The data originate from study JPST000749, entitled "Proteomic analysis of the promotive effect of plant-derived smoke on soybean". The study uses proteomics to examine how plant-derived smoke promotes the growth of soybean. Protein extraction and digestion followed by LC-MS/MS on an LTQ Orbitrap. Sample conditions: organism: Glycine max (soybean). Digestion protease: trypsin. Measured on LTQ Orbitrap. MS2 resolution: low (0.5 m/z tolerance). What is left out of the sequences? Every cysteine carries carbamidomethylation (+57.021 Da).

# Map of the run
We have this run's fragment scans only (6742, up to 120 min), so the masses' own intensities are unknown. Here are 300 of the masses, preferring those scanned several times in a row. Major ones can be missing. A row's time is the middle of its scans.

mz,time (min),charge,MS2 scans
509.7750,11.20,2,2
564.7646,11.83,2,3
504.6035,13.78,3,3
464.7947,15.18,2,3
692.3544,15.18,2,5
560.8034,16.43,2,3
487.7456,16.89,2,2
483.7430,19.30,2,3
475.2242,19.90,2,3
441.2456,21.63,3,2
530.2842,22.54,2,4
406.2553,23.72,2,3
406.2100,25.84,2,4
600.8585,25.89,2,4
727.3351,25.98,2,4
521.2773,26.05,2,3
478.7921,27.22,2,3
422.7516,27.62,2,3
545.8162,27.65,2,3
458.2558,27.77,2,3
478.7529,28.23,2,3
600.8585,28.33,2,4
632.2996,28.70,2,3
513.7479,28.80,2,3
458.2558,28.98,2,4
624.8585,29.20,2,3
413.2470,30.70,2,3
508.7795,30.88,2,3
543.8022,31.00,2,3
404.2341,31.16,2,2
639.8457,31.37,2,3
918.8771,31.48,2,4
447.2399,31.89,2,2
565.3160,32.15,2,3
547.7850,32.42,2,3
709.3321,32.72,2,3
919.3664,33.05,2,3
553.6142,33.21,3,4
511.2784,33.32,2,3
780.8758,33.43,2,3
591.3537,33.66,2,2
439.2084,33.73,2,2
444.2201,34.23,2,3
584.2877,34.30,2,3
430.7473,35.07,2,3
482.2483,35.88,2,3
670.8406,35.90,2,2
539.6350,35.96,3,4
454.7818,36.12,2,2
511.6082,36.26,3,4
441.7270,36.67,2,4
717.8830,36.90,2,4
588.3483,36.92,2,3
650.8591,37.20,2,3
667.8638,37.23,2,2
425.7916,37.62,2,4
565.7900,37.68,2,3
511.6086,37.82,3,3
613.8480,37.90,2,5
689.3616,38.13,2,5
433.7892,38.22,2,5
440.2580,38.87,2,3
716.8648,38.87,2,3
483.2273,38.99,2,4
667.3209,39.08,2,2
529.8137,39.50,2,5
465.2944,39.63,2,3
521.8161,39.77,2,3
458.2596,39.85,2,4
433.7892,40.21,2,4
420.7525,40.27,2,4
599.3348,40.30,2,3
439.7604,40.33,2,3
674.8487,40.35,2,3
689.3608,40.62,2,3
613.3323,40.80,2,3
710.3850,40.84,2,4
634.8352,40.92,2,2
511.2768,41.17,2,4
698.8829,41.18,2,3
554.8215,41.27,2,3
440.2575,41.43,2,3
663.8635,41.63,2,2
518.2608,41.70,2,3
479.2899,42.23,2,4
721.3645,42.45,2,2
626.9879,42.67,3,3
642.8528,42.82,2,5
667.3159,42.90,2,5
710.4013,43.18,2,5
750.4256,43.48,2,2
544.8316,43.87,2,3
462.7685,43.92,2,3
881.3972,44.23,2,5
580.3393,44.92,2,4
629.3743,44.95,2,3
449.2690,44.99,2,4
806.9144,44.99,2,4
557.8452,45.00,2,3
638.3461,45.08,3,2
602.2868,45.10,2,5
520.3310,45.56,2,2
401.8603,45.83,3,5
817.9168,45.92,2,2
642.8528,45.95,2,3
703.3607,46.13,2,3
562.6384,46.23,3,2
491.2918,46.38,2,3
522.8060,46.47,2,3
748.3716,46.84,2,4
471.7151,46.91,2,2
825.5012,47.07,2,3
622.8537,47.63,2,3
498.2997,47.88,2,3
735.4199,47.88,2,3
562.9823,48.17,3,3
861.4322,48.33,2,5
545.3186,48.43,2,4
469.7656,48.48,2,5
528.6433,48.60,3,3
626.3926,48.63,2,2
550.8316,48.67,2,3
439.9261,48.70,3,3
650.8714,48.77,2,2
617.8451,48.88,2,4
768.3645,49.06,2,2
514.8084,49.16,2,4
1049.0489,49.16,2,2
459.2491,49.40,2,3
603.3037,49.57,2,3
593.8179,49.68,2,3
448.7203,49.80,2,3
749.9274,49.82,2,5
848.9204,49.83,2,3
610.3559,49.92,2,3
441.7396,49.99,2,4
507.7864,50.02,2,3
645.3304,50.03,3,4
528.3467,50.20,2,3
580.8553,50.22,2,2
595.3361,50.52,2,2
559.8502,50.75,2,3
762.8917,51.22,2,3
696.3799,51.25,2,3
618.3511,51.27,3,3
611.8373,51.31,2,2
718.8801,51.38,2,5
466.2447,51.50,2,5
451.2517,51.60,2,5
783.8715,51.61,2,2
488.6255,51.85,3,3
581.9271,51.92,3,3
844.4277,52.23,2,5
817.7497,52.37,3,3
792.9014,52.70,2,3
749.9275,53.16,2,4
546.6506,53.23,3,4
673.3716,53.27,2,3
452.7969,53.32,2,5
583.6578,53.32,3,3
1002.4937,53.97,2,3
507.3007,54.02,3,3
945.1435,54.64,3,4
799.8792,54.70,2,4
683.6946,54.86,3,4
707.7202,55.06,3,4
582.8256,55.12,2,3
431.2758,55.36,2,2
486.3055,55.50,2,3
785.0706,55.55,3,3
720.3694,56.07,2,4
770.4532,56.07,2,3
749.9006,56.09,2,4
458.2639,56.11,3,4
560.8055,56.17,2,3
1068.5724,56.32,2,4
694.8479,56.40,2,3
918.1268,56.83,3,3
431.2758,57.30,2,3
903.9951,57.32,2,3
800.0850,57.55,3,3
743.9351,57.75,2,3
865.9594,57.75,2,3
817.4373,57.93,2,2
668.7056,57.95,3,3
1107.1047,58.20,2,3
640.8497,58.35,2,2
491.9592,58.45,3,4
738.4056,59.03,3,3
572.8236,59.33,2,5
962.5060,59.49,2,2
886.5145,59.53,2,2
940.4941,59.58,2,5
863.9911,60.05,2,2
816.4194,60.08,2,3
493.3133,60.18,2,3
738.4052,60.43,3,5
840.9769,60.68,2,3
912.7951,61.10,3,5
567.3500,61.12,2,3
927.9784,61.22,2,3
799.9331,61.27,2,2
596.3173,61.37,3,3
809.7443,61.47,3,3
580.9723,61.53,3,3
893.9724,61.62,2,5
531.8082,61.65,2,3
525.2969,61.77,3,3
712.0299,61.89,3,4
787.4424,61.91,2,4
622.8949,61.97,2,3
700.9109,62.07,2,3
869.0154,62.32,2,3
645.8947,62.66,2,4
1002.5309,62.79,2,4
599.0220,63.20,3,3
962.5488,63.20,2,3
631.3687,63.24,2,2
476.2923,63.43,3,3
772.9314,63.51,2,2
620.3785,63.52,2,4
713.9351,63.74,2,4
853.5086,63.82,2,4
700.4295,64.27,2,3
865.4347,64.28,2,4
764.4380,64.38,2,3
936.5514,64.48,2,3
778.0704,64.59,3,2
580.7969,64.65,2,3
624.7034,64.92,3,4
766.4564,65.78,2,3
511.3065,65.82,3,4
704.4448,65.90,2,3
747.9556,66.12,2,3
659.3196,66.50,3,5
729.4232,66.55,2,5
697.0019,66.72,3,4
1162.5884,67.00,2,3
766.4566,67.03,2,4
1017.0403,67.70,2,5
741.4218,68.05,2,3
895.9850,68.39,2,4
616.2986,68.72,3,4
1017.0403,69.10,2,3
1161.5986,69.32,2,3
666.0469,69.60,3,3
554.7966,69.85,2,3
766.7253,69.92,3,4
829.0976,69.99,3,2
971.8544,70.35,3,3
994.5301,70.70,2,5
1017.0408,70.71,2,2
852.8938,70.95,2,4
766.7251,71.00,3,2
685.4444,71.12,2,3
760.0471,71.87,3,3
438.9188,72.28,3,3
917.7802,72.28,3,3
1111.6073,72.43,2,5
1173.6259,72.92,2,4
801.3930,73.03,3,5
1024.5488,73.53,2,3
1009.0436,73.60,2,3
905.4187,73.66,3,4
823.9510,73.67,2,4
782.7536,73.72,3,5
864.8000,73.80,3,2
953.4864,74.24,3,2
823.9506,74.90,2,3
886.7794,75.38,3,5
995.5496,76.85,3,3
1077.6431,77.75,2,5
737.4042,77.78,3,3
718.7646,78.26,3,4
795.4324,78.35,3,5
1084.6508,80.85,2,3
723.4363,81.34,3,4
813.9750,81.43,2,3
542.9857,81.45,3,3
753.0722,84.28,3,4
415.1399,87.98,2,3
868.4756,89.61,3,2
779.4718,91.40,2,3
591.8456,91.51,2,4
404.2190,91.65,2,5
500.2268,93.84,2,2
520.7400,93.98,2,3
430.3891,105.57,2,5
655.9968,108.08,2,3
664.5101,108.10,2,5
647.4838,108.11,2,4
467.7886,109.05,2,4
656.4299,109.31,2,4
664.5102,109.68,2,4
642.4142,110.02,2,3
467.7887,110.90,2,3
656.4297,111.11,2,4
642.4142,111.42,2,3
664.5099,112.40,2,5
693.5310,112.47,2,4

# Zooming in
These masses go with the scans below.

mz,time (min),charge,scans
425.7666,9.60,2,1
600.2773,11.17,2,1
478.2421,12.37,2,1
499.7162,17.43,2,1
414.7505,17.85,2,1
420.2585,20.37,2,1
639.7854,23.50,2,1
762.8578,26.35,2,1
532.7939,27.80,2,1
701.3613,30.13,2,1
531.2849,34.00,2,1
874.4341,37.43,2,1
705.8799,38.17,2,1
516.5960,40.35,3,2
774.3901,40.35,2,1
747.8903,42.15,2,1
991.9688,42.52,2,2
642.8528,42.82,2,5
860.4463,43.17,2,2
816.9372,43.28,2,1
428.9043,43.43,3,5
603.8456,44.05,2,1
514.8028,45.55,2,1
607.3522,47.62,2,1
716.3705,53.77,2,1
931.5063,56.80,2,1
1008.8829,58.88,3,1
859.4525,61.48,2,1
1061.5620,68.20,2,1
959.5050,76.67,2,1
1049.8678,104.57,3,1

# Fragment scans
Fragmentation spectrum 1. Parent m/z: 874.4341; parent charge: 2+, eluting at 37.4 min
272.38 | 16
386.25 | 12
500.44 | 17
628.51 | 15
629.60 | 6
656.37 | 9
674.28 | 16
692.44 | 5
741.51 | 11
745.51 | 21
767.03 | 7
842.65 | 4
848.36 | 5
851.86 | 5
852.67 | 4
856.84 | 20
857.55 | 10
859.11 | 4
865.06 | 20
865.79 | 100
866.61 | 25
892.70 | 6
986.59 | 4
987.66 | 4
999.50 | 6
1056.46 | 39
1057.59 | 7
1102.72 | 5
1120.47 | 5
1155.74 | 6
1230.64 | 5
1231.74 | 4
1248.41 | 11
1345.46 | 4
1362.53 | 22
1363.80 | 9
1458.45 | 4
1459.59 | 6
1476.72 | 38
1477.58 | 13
Ion assignments:
ion	m/z
y2+ +PR	272.38
y3+ +N	386.25
y5+ +QN	628.51
y6+ +L	741.51
y8+ +EE	999.50
y9+ +G	1056.46
y10+ +V	1155.74
b7+	692.44
b11+	1120.47
b12+ +Q	1248.41
b13+ +N	1362.53
b14+ +N	1476.72
b7-H2O+	674.28
b11-H2O+	1102.72
b12-H2O+	1230.64
b13-NH3+	1345.46
b14-NH3+	1459.59
y4+ or y8++	500.44
p-H2O++	865.79
y5+ 13C	629.60
y9+ 13C	1057.59
b14+ 13C	1477.58
Candidates, best first:
* GFTVSTVGEELQNNPR (very high, 99%)

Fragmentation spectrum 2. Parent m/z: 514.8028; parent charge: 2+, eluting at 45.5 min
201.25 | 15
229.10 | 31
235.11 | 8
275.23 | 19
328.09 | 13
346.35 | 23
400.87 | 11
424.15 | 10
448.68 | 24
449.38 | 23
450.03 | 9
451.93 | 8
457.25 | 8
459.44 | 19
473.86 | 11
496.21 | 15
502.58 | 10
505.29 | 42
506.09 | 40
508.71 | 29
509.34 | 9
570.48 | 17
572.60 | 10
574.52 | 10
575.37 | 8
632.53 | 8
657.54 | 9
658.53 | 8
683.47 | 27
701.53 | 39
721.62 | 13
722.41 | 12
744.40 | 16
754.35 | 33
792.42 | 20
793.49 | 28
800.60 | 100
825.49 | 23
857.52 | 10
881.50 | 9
Ion assignments:
ion	m/z
y3+ +AGK	275.23
y4+ +A	346.35
y5+ +I	459.44
y6+ +L	572.60
y7+ +E	701.53
y8+ +V	800.60
y8++	400.87
b2+ +DI	229.10
b4+ +VE	457.25
b5+ +L	570.48
b6+ +I	683.47
b7+ +A	754.35
b8+ +A	825.49
a2+	201.25
Candidates, best first:
* DIVELIAAGK (very high, 99%)

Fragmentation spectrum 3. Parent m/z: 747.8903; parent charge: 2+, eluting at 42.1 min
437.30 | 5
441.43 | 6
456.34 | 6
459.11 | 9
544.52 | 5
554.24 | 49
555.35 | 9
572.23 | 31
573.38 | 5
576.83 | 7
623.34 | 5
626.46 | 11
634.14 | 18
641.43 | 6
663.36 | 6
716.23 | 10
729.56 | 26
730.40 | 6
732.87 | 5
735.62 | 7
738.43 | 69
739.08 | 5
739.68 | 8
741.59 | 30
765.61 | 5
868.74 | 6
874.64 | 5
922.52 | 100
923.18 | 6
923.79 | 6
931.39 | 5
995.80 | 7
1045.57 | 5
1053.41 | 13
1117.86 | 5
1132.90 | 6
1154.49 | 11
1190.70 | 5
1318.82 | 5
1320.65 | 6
Ion assignments:
ion	m/z
y8+	922.52
y9+ +M	1053.41
y10+ +T	1154.49
b4+	441.43
b5+ +M	572.23
b11+	1190.70
b5-H2O+	554.24
a5+	544.52
a6+	641.43
y11++ or y5-NH3+	634.14
b5-H2O+ 13C	555.35
b5+ 13C	573.38
Candidates, best first:
* LIITMPSSM(+15.99)SLER picked at isotope +1 (very high, 99%)

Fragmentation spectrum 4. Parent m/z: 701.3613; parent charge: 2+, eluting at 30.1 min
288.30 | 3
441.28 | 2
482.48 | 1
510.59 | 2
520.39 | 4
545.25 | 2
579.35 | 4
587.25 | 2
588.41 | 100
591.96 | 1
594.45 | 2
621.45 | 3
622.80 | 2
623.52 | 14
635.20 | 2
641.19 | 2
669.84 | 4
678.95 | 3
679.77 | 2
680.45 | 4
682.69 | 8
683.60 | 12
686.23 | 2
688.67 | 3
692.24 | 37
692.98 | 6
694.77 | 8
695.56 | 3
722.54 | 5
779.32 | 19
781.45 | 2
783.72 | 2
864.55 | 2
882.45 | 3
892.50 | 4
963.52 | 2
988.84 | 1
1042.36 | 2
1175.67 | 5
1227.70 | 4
Ion assignments:
ion	m/z
y4+	520.39
y5+ +T	621.45
y6+ +T	722.54
y7+ +G	779.32
y8+ +I	892.50
y11+ +PDA	1175.67
y11++	588.41
b5+	510.59
b6+ +I	623.52
b7+ +G	680.45
b8+ +T	781.45
b9+ +T	882.45
b12+ +CGQ	1227.70
b9-H2O+	864.55
p-H2O++	692.24
Candidates, best first:
* LLPDAIGTTCGQR (very high, 99%)

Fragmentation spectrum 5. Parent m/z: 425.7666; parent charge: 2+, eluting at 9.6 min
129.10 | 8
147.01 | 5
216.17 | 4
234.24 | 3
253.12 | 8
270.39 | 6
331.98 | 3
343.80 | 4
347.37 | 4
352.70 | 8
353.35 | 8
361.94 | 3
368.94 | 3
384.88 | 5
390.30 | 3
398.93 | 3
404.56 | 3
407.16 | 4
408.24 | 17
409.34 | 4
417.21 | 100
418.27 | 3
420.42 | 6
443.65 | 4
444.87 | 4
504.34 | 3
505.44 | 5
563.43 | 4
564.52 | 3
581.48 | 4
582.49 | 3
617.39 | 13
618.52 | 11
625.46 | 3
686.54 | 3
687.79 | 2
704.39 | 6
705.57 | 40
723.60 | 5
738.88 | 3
Ion assignments:
ion	m/z
y2+ +SK	234.24
y3+ +I	347.37
y5+ +PH	581.48
b2+ +LR	270.39
b4+ +PH	504.34
b5+ +I	617.39
b6+ +S	704.39
b6++	352.70
y1-H2O+	129.10
y2-H2O+	216.17
y5-H2O+	563.43
b2-NH3+	253.12
b6-H2O+	686.54
p-H2O++	417.21
Candidates, best first:
* LRPHISK (low, 50%)
* LRPHLSK (very low, 25%)
* other (very low, 25%)
The sequence fits with Ile and with Leu.

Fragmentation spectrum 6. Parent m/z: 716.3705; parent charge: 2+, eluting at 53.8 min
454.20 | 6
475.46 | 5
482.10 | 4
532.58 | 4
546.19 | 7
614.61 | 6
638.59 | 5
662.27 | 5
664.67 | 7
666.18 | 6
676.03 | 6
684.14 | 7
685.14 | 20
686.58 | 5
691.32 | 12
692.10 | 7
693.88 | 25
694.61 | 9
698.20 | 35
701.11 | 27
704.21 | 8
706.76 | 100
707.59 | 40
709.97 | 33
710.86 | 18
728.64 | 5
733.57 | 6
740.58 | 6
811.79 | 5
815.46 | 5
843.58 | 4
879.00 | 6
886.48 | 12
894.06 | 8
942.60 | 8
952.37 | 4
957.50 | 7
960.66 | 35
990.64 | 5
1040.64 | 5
Ion assignments:
ion	m/z
y7+	886.48
y8+ +A	957.50
b4+	475.46
b5+ +A	546.19
b9+	952.37
Candidates, best first:
* LM(+15.99)TLAGVYSFWK (high, 90%)

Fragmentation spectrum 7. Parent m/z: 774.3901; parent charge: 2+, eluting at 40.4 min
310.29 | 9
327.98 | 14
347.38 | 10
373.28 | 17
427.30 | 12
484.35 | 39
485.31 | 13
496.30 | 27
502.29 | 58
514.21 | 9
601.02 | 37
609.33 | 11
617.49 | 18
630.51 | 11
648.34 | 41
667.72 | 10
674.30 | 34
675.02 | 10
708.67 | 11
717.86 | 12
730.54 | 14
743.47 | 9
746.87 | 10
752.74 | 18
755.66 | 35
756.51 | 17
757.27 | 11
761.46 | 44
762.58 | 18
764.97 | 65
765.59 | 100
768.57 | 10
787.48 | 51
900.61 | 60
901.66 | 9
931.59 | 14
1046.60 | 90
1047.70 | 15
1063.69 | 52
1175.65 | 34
Ion assignments:
ion	m/z
y3+ +PEK	373.28
y4+ +E	502.29
y5+ +D	617.49
y6+ +L	730.54
y7+ +G	787.48
y8+ +I	900.61
y9+ +Y	1063.69
y10++ +H	601.02
y11++ +F	674.30
y12++ +S	717.86
b5+	648.34
b6+ +I	761.46
b8+ +GL	931.59
b9+ +D	1046.60
b10+ +E	1175.65
y4-H2O+	484.35
b5-H2O+	630.51
b6-H2O+	743.47
p-H2O++	765.59
b6+ 13C	762.58
y8+ 13C	901.66
b9+ 13C	1047.70
Candidates, best first:
* LSFHYIGLDEPEK (very high, 99%)

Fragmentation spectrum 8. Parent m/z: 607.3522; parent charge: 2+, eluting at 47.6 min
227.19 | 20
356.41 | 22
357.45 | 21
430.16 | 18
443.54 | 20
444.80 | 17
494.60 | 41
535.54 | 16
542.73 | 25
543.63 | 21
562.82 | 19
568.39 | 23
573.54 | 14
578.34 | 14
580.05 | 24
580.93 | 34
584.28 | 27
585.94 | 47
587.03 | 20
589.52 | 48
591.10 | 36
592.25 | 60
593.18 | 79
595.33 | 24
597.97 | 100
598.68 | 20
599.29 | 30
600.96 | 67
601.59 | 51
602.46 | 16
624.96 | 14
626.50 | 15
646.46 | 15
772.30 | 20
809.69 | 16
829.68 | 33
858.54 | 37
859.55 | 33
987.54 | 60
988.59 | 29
Ion assignments: no ion series assigned
Candidates, best first: no confident match

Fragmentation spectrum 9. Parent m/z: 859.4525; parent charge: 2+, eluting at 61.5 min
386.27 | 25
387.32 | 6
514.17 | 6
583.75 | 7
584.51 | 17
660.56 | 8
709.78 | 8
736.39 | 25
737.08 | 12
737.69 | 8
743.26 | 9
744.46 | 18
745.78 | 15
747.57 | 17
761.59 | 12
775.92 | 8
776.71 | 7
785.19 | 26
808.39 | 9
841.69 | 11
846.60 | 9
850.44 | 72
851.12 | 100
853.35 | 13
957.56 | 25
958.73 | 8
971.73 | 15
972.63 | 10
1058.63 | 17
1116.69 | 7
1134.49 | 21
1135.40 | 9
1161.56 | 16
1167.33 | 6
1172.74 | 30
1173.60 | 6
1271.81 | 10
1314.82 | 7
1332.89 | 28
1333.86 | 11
Ion assignments:
ion	m/z
y3+ +HVM	386.27
y5+ +VV	584.51
y6+ +Y	747.57
y8+ +PL	957.56
y9+ +T	1058.63
y10+ +N	1172.74
y11+ +V	1271.81
b6+	660.56
b7+ +T	761.59
b9+ +PL	971.73
b10+ +Y	1134.49
b12+ +VV	1332.89
b14++ +HV	785.19
b7-NH3+	744.46
b10-H2O+	1116.69
b12-H2O+	1314.82
p-H2O++	850.44
y3+ 13C	387.32
y8+ 13C	958.73
b9+ 13C	972.63
b10+ 13C	1135.40
y10+ 13C	1173.60
b12+ 13C	1333.86
Candidates, best first:
* LADFVNTPLYVVHVM (very high, 99%)

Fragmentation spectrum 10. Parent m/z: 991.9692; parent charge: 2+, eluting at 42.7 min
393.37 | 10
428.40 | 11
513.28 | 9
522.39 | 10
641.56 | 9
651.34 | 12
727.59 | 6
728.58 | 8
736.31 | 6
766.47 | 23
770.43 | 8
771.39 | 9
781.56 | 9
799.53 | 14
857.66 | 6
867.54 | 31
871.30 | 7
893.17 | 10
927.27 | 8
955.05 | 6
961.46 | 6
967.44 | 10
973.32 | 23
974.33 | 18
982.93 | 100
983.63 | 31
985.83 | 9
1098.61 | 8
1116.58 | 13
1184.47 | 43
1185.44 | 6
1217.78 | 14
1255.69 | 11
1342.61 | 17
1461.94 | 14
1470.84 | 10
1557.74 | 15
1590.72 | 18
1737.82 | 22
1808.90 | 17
Ion assignments:
ion	m/z
y3+ +FAR	393.37
y4+ +E	522.39
y5+ +E	651.34
y6+ +D	766.47
y7+ +T	867.54
y9+ +WM	1184.47
y10+ +A	1255.69
y11+ +S	1342.61
y12+ +Q	1470.84
y12++	736.31
y13+ +S	1557.74
y15++ +QV	893.17
b5+	513.28
b6+ +Q	641.56
b7+ +S	728.58
b8+ +A	799.53
b9+ +W	985.83
b10+ +M	1116.58
b11+ +T	1217.78
b13+ +DE	1461.94
b14+ +E	1590.72
b15+ +F	1737.82
b16+ +A	1808.90
y13-H2O++	770.43
b8-H2O+	781.56
b9-H2O+	967.44
b10-H2O+	1098.61
p-H2O++	982.93
y9+ 13C	1185.44
Candidates, best first:
* VVQVSQSAWMTDEEFAR (very high, 99%)

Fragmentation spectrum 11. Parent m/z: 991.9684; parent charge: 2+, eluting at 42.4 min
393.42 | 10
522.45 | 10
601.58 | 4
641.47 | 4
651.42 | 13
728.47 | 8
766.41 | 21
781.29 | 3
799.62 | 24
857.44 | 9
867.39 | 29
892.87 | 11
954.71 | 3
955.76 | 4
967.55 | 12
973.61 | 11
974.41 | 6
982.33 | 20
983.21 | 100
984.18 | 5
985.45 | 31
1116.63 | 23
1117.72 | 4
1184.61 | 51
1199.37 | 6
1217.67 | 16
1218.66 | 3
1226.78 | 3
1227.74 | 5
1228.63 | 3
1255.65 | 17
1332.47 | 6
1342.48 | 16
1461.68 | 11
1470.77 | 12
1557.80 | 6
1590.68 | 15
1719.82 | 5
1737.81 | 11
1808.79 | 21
The same precursor as scan 10 and at about the same time. The peaks in common include scan 10's y6+, y7+, y9+, y10+, y11+, y12+, y13+ and y15++.
Ion assignments:
ion	m/z
y3+ +FAR	393.42
y4+ +E	522.45
y5+ +E	651.42
y6+ +D	766.41
y7+ +T	867.39
y9+ +WM	1184.61
y10+ +A	1255.65
y11+ +S	1342.48
y12+ +Q	1470.77
y13+ +S	1557.80
y15++ +QV	892.87
b6+	641.47
b7+ +S	728.47
b8+ +A	799.62
b9+ +W	985.45
b10+ +M	1116.63
b11+ +T	1217.67
b12+ +D	1332.47
b13+ +E	1461.68
b14+ +E	1590.68
b15+ +F	1737.81
b16+ +A	1808.79
b8-H2O+	781.29
b9-H2O+	967.55
b15-H2O+	1719.82
p-H2O++	983.21
b10+ 13C	1117.72
b11+ 13C	1218.66
Candidates, best first:
* VVQVSQSAWMTDEEFAR (very high, 99%)

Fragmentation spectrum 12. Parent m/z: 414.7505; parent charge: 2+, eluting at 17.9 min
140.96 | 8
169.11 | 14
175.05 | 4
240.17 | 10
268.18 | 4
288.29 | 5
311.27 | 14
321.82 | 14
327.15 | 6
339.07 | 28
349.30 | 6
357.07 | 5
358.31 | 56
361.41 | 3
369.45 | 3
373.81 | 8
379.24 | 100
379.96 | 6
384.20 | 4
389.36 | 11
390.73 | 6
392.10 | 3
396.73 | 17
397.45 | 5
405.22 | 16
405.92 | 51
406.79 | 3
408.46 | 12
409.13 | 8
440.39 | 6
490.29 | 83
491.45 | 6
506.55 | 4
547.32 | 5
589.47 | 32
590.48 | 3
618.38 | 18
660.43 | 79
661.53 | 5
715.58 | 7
Ion assignments:
ion	m/z
y1+ +R	175.05
y2+ +I	288.29
y3+ +T	389.36
y4+ +T	490.29
y5+ +V	589.47
y6+ +A	660.43
y7++ +P	379.24
b2+ +AP	169.11
b3+ +A	240.17
b5+ +VT	440.39
y6-H2O++	321.82
a4+	311.27
p-H2O++	405.92
y4+ 13C	491.45
y5+ 13C	590.48
y6+ 13C	661.53
Candidates, best first:
* APAVTTIR (very high, 99%)

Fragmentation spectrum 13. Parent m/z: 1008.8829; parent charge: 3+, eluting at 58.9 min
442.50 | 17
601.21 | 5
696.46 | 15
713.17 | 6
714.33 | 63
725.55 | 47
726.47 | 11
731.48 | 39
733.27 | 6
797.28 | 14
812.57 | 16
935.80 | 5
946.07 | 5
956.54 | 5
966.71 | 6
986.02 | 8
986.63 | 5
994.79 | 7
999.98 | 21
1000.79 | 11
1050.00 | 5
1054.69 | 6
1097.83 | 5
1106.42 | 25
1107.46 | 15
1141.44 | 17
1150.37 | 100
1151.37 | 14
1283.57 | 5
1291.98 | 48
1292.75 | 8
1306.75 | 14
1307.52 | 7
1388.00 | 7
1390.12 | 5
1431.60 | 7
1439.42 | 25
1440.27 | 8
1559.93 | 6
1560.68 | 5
Ion assignments:
ion	m/z
y7+	725.55
y8+ +S	812.57
y10+ +EI	1054.69
y14++	733.27
y15++ +Q	797.28
b16+	1559.93
b20++	986.02
b23++ +EIS	1150.37
b29++	1439.42
b22-H2O++	1097.83
b23-H2O++	1141.44
a11+	986.63
y4+ or b5+	442.50
y25++ or b26++	1291.98
y7+ 13C	726.47
Candidates, best first:
* ILTGGSVLESGGNFVQPTIVEISPDAPVVK picked at isotope +1 (low, 60%)
* other (low, 40%)

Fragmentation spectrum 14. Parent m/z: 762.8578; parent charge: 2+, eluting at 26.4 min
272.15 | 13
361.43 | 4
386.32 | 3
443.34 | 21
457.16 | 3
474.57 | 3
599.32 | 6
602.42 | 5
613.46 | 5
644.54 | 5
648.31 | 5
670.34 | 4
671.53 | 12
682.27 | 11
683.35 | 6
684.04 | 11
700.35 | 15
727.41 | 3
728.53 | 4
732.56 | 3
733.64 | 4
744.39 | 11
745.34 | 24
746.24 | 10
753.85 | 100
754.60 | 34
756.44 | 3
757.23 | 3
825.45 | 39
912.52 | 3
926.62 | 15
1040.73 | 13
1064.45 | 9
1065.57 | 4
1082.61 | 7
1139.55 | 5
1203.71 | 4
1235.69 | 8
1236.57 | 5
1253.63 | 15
Ion assignments:
ion	m/z
y2+ +PR	272.15
y3+ +N	386.32
y4+ +G	443.34
y6+ +GL	613.46
y7+ +D	728.53
y8+ +P	825.45
y9+ +T	926.62
y10+ +N	1040.73
y11+ +Y	1203.71
y11++	602.42
y12++ +Y	684.04
y13++ +S	727.41
b5+	599.32
b6+ +T	700.35
b8+ +PD	912.52
b10+ +GL	1082.61
b11+ +G	1139.55
b12+ +N	1253.63
b6-H2O+	682.27
b10-H2O+	1064.45
b12-H2O+	1235.69
p-H2O++	753.85
Candidates, best first:
* ASYYNTPDGLGNPR (very high, 99%)

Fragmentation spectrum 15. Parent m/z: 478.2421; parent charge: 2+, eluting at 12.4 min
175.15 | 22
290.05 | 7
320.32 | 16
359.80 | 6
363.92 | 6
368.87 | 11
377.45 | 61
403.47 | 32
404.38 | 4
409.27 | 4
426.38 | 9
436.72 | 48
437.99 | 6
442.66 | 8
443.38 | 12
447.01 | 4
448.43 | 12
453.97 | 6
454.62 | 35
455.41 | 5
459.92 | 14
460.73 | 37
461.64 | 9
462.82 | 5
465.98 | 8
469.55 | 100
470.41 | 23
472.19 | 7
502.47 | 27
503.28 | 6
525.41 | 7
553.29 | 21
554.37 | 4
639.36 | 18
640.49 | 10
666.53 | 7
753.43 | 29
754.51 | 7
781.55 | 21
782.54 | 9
Ion assignments:
ion	m/z
y2+ +DR	290.05
y3+ +I	403.47
y4+ +V	502.47
y5+ +H	639.36
y5++	320.32
y6+ +N	753.43
y6++	377.45
y7++ +M	442.66
b5+	553.29
b6+ +I	666.53
b7+ +D	781.55
y1+ or a2+	175.15
p-H2O++	469.55
y3+ 13C	404.38
y4+ 13C	503.28
b5+ 13C	554.37
y6+ 13C	754.51
b7+ 13C	782.54
Candidates, best first:
* AMNHVIDR (very high, 99%)

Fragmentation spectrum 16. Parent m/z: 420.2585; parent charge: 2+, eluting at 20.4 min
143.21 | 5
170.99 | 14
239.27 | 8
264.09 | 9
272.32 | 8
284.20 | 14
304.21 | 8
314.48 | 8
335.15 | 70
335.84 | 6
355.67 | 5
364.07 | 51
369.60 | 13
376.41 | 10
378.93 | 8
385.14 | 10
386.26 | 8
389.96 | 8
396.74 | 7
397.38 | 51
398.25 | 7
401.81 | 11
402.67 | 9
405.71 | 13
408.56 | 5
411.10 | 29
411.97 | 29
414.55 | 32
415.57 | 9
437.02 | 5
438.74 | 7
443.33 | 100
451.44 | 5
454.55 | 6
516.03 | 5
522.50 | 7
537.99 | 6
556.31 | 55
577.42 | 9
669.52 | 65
Ion assignments:
ion	m/z
y2+ +PR	272.32
y4+ +GN	443.33
y5+ +I	556.31
y6+ +I	669.52
y6++	335.15
y7++ +V	385.14
b2+ +AV	170.99
b3+ +I	284.20
b4+ +I	397.38
a2+	143.21
p-H2O++	411.10
b4+ 13C	398.25
Candidates, best first:
* AVIIGNPR (very high, 99%)

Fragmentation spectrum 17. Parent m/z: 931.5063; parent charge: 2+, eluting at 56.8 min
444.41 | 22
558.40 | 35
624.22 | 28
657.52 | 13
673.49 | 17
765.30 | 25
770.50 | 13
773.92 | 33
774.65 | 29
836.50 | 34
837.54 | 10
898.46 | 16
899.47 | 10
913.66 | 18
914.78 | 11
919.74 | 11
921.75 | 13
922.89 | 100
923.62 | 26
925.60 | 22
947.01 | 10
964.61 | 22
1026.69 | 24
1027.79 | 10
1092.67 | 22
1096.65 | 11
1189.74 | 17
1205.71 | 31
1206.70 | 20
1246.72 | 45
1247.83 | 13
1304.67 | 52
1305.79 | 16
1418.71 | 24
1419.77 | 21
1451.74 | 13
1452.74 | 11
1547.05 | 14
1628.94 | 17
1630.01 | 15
Ion assignments:
ion	m/z
y4+	444.41
y6+ +DN	673.49
y7+ +Y	836.50
y8+ +Q	964.61
y9+ +Q	1092.67
y10+ +L	1205.71
y11+ +V	1304.67
y12+ +F	1451.74
b6+	657.52
b7+ +L	770.50
b8+ +Q	898.46
b9+ +Q	1026.69
b10+ +Y	1189.74
b12+ +DN	1418.71
b14+ +PL	1628.94
y13-H2O++	773.92
y5+ or b5+	558.40
p-H2O++	922.89
y7+ 13C	837.54
b8+ 13C	899.47
b9+ 13C	1027.79
y10+ 13C	1206.70
y11+ 13C	1305.79
b12+ 13C	1419.77
y12+ 13C	1452.74
b14+ 13C	1630.01
Candidates, best first:
* VPTLFVLQQYDNPLSK (very high, 99%)

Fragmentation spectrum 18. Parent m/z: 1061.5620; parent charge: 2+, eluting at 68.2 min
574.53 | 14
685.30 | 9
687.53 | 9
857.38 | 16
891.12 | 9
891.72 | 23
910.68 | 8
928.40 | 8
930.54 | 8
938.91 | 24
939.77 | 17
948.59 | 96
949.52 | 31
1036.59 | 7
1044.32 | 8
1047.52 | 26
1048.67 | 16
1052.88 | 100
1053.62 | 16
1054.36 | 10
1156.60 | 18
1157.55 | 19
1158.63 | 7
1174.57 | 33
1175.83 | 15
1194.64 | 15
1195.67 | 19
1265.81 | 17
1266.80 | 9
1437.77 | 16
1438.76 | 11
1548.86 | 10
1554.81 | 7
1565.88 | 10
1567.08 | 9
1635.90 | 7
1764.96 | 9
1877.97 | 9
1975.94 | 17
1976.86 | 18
Ion assignments:
ion	m/z
y5+	574.53
y6+ +L	687.53
y8+ +GF	891.72
y9+ +G	948.59
y10+ +V	1047.52
y11+ +F	1194.64
y12+ +A	1265.81
y14+ +GD	1437.77
y16+ +GA	1565.88
y18++ +TN	891.12
b7+	685.30
b9+ +GD	857.38
b10+ +A	928.40
b12+ +FV	1174.57
b16+	1548.86
b17+ +S	1635.90
b20+ +QLV	1975.94
y9-H2O+	930.54
y19-H2O+	1877.97
b10-H2O+	910.68
b12-H2O+	1156.60
b12-NH3+	1157.55
p-H2O++	1052.88
y9+ 13C	949.52
y10+ 13C	1048.67
b12-NH3+ 13C	1158.63
y12+ 13C	1266.80
y14+ 13C	1438.76
b20+ 13C	1976.86
Candidates, best first:
* LIDTNGAGDAFVGGFLSQLVK (very high, 99%)

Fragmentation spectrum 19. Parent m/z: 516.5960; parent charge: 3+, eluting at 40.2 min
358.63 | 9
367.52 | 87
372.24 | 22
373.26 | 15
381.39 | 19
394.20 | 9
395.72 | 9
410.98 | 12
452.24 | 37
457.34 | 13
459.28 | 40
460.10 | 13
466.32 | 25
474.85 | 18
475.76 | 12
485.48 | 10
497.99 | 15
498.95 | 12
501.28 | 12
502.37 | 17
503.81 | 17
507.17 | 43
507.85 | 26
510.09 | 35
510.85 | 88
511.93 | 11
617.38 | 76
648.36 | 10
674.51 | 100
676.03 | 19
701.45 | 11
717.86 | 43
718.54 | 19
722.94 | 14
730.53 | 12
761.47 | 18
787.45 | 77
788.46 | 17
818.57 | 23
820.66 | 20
Same neutral mass as scan 7, in a different charge state and at about the same time. Shared peaks include that scan's b6+, y3+, y4+, y5+, y6+, y7+, y11++ and y12++.
Ion assignments:
ion	m/z
y3+ +PEK	373.26
y4+ +E	502.37
y5+ +D	617.38
y6+ +L	730.53
y7+ +G	787.45
y7++	394.20
y11++	674.51
y12++ +S	717.86
b5+	648.36
b6+ +I	761.47
b6++	381.39
b7+ +G	818.57
b8++ +L	466.32
b12++	701.45
a4+ or b8-H2O++	457.34
p-H2O+++	510.85
y7+ 13C	788.46
Candidates, best first:
* LSFHYIGLDEPEK (very high, 99%)

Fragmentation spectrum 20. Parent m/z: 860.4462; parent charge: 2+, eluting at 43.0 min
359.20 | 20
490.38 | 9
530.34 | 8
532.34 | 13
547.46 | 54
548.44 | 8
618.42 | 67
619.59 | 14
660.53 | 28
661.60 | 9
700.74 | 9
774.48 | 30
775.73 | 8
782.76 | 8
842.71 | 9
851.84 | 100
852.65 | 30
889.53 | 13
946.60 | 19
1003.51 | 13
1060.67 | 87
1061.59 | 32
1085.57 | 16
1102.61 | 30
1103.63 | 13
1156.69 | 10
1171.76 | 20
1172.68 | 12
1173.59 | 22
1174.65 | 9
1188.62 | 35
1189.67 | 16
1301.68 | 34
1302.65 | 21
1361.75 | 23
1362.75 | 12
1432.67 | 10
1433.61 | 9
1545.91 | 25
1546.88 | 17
Ion assignments:
ion	m/z
y3+ +ALR	359.20
y4+ +M	490.38
y5+ +G	547.46
y6+ +A	618.42
y8+ +GV	774.48
y9+ +D	889.53
y11+ +GN	1060.67
y12+ +Q	1188.62
y13+ +L	1301.68
y15++ +YV	782.76
b5+	532.34
b6+ +Q	660.53
b9+ +GND	946.60
b11+ +GV	1102.61
b12+ +A	1173.59
b14+ +GM	1361.75
b15+ +A	1432.67
b16+ +L	1545.91
y5-NH3+	530.34
y12-NH3+	1171.76
b11-NH3+	1085.57
b12-NH3+	1156.69
y10+ or b10+	1003.51
p-H2O++	851.84
y5+ 13C	548.44
y6+ 13C	619.59
b6+ 13C	661.60
y11+ 13C	1061.59
b11+ 13C	1103.63
y12-NH3+ 13C	1172.68
b12+ 13C	1174.65
y12+ 13C	1189.67
y13+ 13C	1302.65
b14+ 13C	1362.75
b15+ 13C	1433.61
b16+ 13C	1546.88
Candidates, best first:
* VGYVLQGNDGVAGMALR (very high, 99%)

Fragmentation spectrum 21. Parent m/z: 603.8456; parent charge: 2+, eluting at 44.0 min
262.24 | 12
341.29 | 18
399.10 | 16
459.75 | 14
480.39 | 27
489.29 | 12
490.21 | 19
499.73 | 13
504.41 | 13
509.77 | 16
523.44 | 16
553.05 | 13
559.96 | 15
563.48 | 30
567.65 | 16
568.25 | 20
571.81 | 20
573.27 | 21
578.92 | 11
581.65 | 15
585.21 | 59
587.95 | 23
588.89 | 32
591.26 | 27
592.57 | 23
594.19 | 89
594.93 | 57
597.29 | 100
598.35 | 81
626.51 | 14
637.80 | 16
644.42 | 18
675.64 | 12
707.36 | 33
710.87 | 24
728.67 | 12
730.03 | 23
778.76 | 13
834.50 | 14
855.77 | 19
Ion assignments: no ion series assigned
Candidates, best first: unidentified

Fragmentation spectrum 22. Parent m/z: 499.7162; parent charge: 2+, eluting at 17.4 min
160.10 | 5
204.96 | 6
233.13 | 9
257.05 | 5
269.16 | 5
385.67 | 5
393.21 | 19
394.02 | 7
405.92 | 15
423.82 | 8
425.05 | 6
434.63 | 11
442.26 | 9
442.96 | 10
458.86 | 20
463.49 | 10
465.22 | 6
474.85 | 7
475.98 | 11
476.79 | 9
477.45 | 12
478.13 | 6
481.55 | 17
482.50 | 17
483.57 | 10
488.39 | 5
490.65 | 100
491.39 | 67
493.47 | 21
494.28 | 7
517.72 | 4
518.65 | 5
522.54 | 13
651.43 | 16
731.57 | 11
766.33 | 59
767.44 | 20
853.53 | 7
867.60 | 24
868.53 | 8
Against scan 11, the neutral mass is about 984.50 Da lighter. The peaks in common include that scan's y3+, y4+, y5+, y6+ and y7+. Shifted by that mass: scan 11's b11+ to 233.13 (b2+ here), b13+ to 477.45 (b4+ here).
Ion assignments:
ion	m/z
y3+ +FAR	393.21
y4+ +E	522.54
y5+ +E	651.43
y6+ +D	766.33
y7+ +T	867.60
y7++	434.63
b2+ +MT	233.13
b4+ +DE	477.45
p-H2O++	490.65
y3+ 13C	394.02
y6+ 13C	767.44
y7+ 13C	868.53
Candidates, best first:
* MTDEEFAR (very high, 99%)

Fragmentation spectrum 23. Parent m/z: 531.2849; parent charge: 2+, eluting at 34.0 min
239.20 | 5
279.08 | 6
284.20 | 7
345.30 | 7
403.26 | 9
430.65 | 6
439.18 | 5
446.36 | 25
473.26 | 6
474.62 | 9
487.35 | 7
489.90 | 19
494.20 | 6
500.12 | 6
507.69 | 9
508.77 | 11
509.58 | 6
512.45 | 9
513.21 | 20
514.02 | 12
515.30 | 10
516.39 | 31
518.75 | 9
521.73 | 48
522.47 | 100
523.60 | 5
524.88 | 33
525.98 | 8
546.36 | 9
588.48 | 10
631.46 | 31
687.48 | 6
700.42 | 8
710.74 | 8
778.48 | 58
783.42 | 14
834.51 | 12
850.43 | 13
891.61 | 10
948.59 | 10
Ion assignments:
ion	m/z
y3+ +PTK	345.30
y5+ +GN	516.39
y6+ +D	631.46
y7+ +F	778.48
y8+ +L	891.61
y8++	446.36
y9+ +G	948.59
b3+ +LGL	284.20
b5+ +FD	546.36
b7-NH3+	700.42
p-H2O++	522.47
Candidates, best first:
* LGLFDGNPTK (very high, 99%)

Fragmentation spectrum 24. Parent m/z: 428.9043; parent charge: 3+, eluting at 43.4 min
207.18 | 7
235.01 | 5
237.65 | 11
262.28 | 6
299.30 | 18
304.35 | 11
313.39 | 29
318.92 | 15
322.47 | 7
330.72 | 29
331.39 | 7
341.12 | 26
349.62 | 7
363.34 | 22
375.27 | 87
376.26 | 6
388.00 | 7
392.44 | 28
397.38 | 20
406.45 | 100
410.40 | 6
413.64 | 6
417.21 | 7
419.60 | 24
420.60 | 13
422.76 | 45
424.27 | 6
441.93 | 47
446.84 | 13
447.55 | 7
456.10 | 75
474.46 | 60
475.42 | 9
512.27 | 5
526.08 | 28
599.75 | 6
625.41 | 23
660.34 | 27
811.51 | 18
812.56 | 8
Ion assignments:
ion	m/z
y2+ +DK	262.28
y3+ +L	375.27
y4+ +V	474.46
y4++	237.65
y5+ +W	660.34
y5++	330.72
y8++ +KYV	526.08
y9++ +F	599.75
b2+ +SF	235.01
b3+ +K	363.34
b5+ +YV	625.41
b5++	313.39
b6+ +W	811.51
b6++	406.45
b7++ +V	456.10
b8++ +L	512.27
b5-H2O++	304.35
b6-H2O++	397.38
b7-H2O++	446.84
a2+	207.18
y3+ 13C	376.26
y4+ 13C	475.42
b6+ 13C	812.56
Candidates, best first:
* SFKYVWVLDK (very high, 99%)

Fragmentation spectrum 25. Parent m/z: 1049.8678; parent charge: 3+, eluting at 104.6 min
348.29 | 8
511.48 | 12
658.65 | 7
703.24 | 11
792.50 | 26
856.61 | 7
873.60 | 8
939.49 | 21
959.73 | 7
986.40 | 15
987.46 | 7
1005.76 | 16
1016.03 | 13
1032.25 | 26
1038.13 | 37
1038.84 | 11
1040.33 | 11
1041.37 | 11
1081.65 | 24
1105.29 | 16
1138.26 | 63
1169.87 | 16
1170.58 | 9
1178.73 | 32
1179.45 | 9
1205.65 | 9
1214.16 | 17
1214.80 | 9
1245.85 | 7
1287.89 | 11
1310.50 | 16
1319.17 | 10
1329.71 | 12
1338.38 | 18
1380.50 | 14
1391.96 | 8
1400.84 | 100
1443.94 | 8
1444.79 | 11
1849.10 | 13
Ion assignments:
ion	m/z
y3+ +SNK	348.29
y4+ +Y	511.48
y5+ +F	658.65
y7+ +NT	873.60
y8+ +I	986.40
y17++	1005.76
y18++ +A	1041.37
y19++ +Q	1105.29
y20++ +F	1178.73
y21++ +A	1214.16
y22++ +F	1287.89
y23++ +T	1338.38
b7+	792.50
b8+ +F	939.49
b12+	1380.50
b16+	1849.10
b20++	1138.26
b22++ +NT	1245.85
b23++ +F	1319.17
b24++ +Y	1400.84
y7-NH3+	856.61
y18-H2O++	1032.25
y20-H2O++	1169.87
b6-H2O+	703.24
b17-H2O++	959.73
b18-H2O++	1016.03
b23-H2O++	1310.50
b24-H2O++	1391.96
b19++ or y9-H2O+	1081.65
y8+ 13C	987.46
Candidates, best first:
* (+42.01)-AETETFAFQAEINQLLSLIINTFYSNK (very high, 99%)

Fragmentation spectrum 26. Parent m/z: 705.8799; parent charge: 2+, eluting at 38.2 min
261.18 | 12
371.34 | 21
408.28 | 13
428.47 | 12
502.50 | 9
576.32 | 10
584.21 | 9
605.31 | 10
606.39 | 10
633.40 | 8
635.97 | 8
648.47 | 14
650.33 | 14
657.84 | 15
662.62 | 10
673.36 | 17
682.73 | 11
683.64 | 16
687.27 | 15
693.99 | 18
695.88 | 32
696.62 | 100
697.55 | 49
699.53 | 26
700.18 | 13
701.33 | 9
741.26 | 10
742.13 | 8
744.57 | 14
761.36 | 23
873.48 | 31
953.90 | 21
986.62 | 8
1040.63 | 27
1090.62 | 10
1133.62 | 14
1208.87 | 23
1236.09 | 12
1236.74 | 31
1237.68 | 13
Ion assignments: no ion series assigned
Candidates, best first: unidentified

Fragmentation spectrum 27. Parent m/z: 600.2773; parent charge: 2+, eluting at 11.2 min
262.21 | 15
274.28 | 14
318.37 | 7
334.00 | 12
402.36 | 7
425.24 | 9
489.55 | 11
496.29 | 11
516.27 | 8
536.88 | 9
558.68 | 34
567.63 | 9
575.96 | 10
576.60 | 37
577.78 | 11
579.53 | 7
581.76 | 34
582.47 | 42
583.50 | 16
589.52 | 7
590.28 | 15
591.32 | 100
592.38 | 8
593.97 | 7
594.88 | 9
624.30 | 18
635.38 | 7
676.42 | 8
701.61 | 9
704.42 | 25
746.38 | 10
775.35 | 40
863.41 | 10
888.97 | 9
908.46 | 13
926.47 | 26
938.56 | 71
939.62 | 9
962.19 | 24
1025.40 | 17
Ion assignments:
ion	m/z
y2+ +VR	274.28
y3+ +Q	402.36
y5+ +SS	576.60
y6+ +Q	704.42
y7+ +A	775.35
y8+ +Y	938.56
b2+ +TC	262.21
b3+ +Y	425.24
b4+ +A	496.29
b5+ +Q	624.30
b8+ +SSQ	926.47
b9+ +V	1025.40
b8-H2O+	908.46
p-H2O++	591.32
y5+ 13C	577.78
y8+ 13C	939.62
Candidates, best first:
* TCYAQSSQVR (very high, 99%)

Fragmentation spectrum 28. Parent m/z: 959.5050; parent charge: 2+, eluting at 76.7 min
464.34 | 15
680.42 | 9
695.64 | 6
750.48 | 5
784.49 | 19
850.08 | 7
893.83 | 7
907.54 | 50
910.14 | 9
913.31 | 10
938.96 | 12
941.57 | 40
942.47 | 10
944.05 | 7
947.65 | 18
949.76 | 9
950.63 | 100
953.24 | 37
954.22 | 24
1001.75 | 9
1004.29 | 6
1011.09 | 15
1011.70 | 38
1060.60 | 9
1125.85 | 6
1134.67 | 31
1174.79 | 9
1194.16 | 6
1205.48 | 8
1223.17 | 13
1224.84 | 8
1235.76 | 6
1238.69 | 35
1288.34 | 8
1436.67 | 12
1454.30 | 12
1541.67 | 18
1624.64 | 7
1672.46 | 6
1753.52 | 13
Ion assignments:
ion	m/z
y4+	464.34
y6+ +SE	680.42
y8+ +NL	907.54
y10+ +NL	1134.67
b7+	784.49
b9+ +NL	1011.70
b10+ +N	1125.85
b11+ +L	1238.69
b14+ +SES	1541.67
b13-H2O+	1436.67
p-H2O++	950.63
Candidates, best first:
* (+42.01)-SLLSDLINLNLSESTEK (high, 90%)

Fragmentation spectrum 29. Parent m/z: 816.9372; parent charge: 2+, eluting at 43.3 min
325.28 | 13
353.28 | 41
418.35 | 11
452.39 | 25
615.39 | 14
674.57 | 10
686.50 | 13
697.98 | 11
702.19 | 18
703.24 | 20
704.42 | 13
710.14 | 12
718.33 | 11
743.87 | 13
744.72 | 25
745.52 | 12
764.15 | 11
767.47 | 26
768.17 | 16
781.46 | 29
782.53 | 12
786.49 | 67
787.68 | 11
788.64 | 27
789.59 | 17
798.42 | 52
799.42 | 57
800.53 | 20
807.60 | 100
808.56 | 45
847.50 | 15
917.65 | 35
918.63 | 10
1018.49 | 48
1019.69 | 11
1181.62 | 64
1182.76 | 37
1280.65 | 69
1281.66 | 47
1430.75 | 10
Ion assignments:
ion	m/z
y8+	786.49
y9+ +M	917.65
y10+ +T	1018.49
y11+ +Y	1181.62
y12+ +V	1280.65
y15++ +PGV	767.47
b4+	353.28
b5+ +V	452.39
b6+ +Y	615.39
b8+ +TM	847.50
y14-H2O++	710.14
a4+	325.28
p-H2O++	807.60
y8+ 13C	787.68
y9+ 13C	918.63
y11+ 13C	1182.76
y12+ 13C	1281.66
Candidates, best first:
* VPGVVYTMPEVASVGK (high, 90%)

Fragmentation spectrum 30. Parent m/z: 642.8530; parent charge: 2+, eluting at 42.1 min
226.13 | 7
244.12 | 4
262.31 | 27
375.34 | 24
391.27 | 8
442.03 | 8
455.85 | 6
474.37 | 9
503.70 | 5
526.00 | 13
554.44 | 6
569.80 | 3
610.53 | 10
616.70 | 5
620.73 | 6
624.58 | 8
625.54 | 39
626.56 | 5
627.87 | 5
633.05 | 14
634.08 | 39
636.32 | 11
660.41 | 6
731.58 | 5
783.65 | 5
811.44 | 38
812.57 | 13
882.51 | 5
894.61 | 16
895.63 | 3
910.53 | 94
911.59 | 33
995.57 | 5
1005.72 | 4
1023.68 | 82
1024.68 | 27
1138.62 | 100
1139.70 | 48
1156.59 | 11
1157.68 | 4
Same neutral mass as scan 24, at another charge. Shared peaks include scan 24's b5+, b6+, b7++, y2+, y3+, y4+, y5+ and y8++.
Ion assignments:
ion	m/z
y2+ +DK	262.31
y3+ +L	375.34
y4+ +V	474.37
y5+ +W	660.41
y8++ +KYV	526.00
b5+	625.54
b6+ +W	811.44
b7+ +V	910.53
b7++	455.85
b8+ +L	1023.68
b9+ +D	1138.62
y2-H2O+	244.12
b8-H2O+	1005.72
a7+	882.51
a8+	995.57
p-H2O++	634.08
b5+ 13C	626.56
b6+ 13C	812.57
b7+ 13C	911.59
b8+ 13C	1024.68
b9+ 13C	1139.70
Candidates, best first:
* SFKYVWVLDK (very high, 99%)

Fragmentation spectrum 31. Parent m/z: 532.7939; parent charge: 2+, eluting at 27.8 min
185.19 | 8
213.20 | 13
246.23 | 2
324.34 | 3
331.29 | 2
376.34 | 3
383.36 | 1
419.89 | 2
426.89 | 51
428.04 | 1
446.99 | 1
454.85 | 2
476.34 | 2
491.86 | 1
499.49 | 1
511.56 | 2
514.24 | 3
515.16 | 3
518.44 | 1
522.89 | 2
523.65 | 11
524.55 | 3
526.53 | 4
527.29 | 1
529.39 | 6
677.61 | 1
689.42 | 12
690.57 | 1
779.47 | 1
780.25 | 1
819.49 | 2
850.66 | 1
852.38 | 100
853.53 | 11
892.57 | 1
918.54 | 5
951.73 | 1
Ion assignments:
ion	m/z
y2+ +VK	246.23
y5+ +PSV	529.39
y6+ +C	689.42
y7+ +Y	852.38
y7++	426.89
y8++ +V	476.34
b2+ +LV	213.20
b3+ +Y	376.34
b7+	819.49
b8+ +V	918.54
a2+	185.19
p-H2O++	523.65
y6+ 13C	690.57
y7+ 13C	853.53
Candidates, best first:
* LVYCPSVVK (very high, 99%)

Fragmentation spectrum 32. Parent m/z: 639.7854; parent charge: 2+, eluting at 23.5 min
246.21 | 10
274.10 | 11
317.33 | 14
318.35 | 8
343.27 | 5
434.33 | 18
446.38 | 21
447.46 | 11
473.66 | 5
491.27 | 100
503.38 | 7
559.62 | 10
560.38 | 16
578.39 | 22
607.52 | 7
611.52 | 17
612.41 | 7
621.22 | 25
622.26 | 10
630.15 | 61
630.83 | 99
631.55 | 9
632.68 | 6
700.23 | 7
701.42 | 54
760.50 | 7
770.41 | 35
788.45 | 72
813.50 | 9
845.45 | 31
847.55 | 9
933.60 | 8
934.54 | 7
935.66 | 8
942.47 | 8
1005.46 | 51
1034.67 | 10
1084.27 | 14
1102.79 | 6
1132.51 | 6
Ion assignments:
ion	m/z
y4+	491.27
y6+ +PL	701.42
y7+ +S	788.45
y8+ +G	845.45
y9+ +C	1005.46
y9++	503.38
b2+ +CL	274.10
b3+ +C	434.33
b5+ +GS	578.39
b10+	1132.51
b7-H2O+	770.41
a2+	246.21
a7+	760.50
p-H2O++	630.83
Candidates, best first:
* CLCGSPLPSCK (very high, 99%)

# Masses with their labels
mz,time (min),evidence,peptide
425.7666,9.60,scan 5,LRPHISK (uncertain)
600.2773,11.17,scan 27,TCYAQSSQVR
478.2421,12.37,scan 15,AMNHVIDR
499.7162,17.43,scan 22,MTDEEFAR
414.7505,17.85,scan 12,APAVTTIR
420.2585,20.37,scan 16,AVIIGNPR
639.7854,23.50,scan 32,CLCGSPLPSCK
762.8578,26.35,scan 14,ASYYNTPDGLGNPR
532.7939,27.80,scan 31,LVYCPSVVK
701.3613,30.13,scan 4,LLPDAIGTTCGQR
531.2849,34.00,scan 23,LGLFDGNPTK
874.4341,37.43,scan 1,GFTVSTVGEELQNNPR
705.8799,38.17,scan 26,unlabelled
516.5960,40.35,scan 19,LSFHYIGLDEPEK
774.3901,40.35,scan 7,LSFHYIGLDEPEK
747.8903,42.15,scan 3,LIITMPSSM(+15.99)SLER picked at isotope +1
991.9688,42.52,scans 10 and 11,VVQVSQSAWMTDEEFAR
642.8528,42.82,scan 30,SFKYVWVLDK
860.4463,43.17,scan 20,VGYVLQGNDGVAGMALR
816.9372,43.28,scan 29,VPGVVYTMPEVASVGK
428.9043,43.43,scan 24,SFKYVWVLDK
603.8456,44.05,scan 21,unlabelled
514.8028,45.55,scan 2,DIVELIAAGK
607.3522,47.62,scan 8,unlabelled
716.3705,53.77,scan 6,LM(+15.99)TLAGVYSFWK
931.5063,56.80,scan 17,VPTLFVLQQYDNPLSK
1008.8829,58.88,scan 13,ILTGGSVLESGGNFVQPTIVEISPDAPVVK picked at isotope +1 (uncertain)
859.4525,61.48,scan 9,LADFVNTPLYVVHVM
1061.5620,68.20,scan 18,LIDTNGAGDAFVGGFLSQLVK
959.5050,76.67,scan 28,(+42.01)-SLLSDLINLNLSESTEK
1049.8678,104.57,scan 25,(+42.01)-AETETFAFQAEINQLLSLIINTFYSNK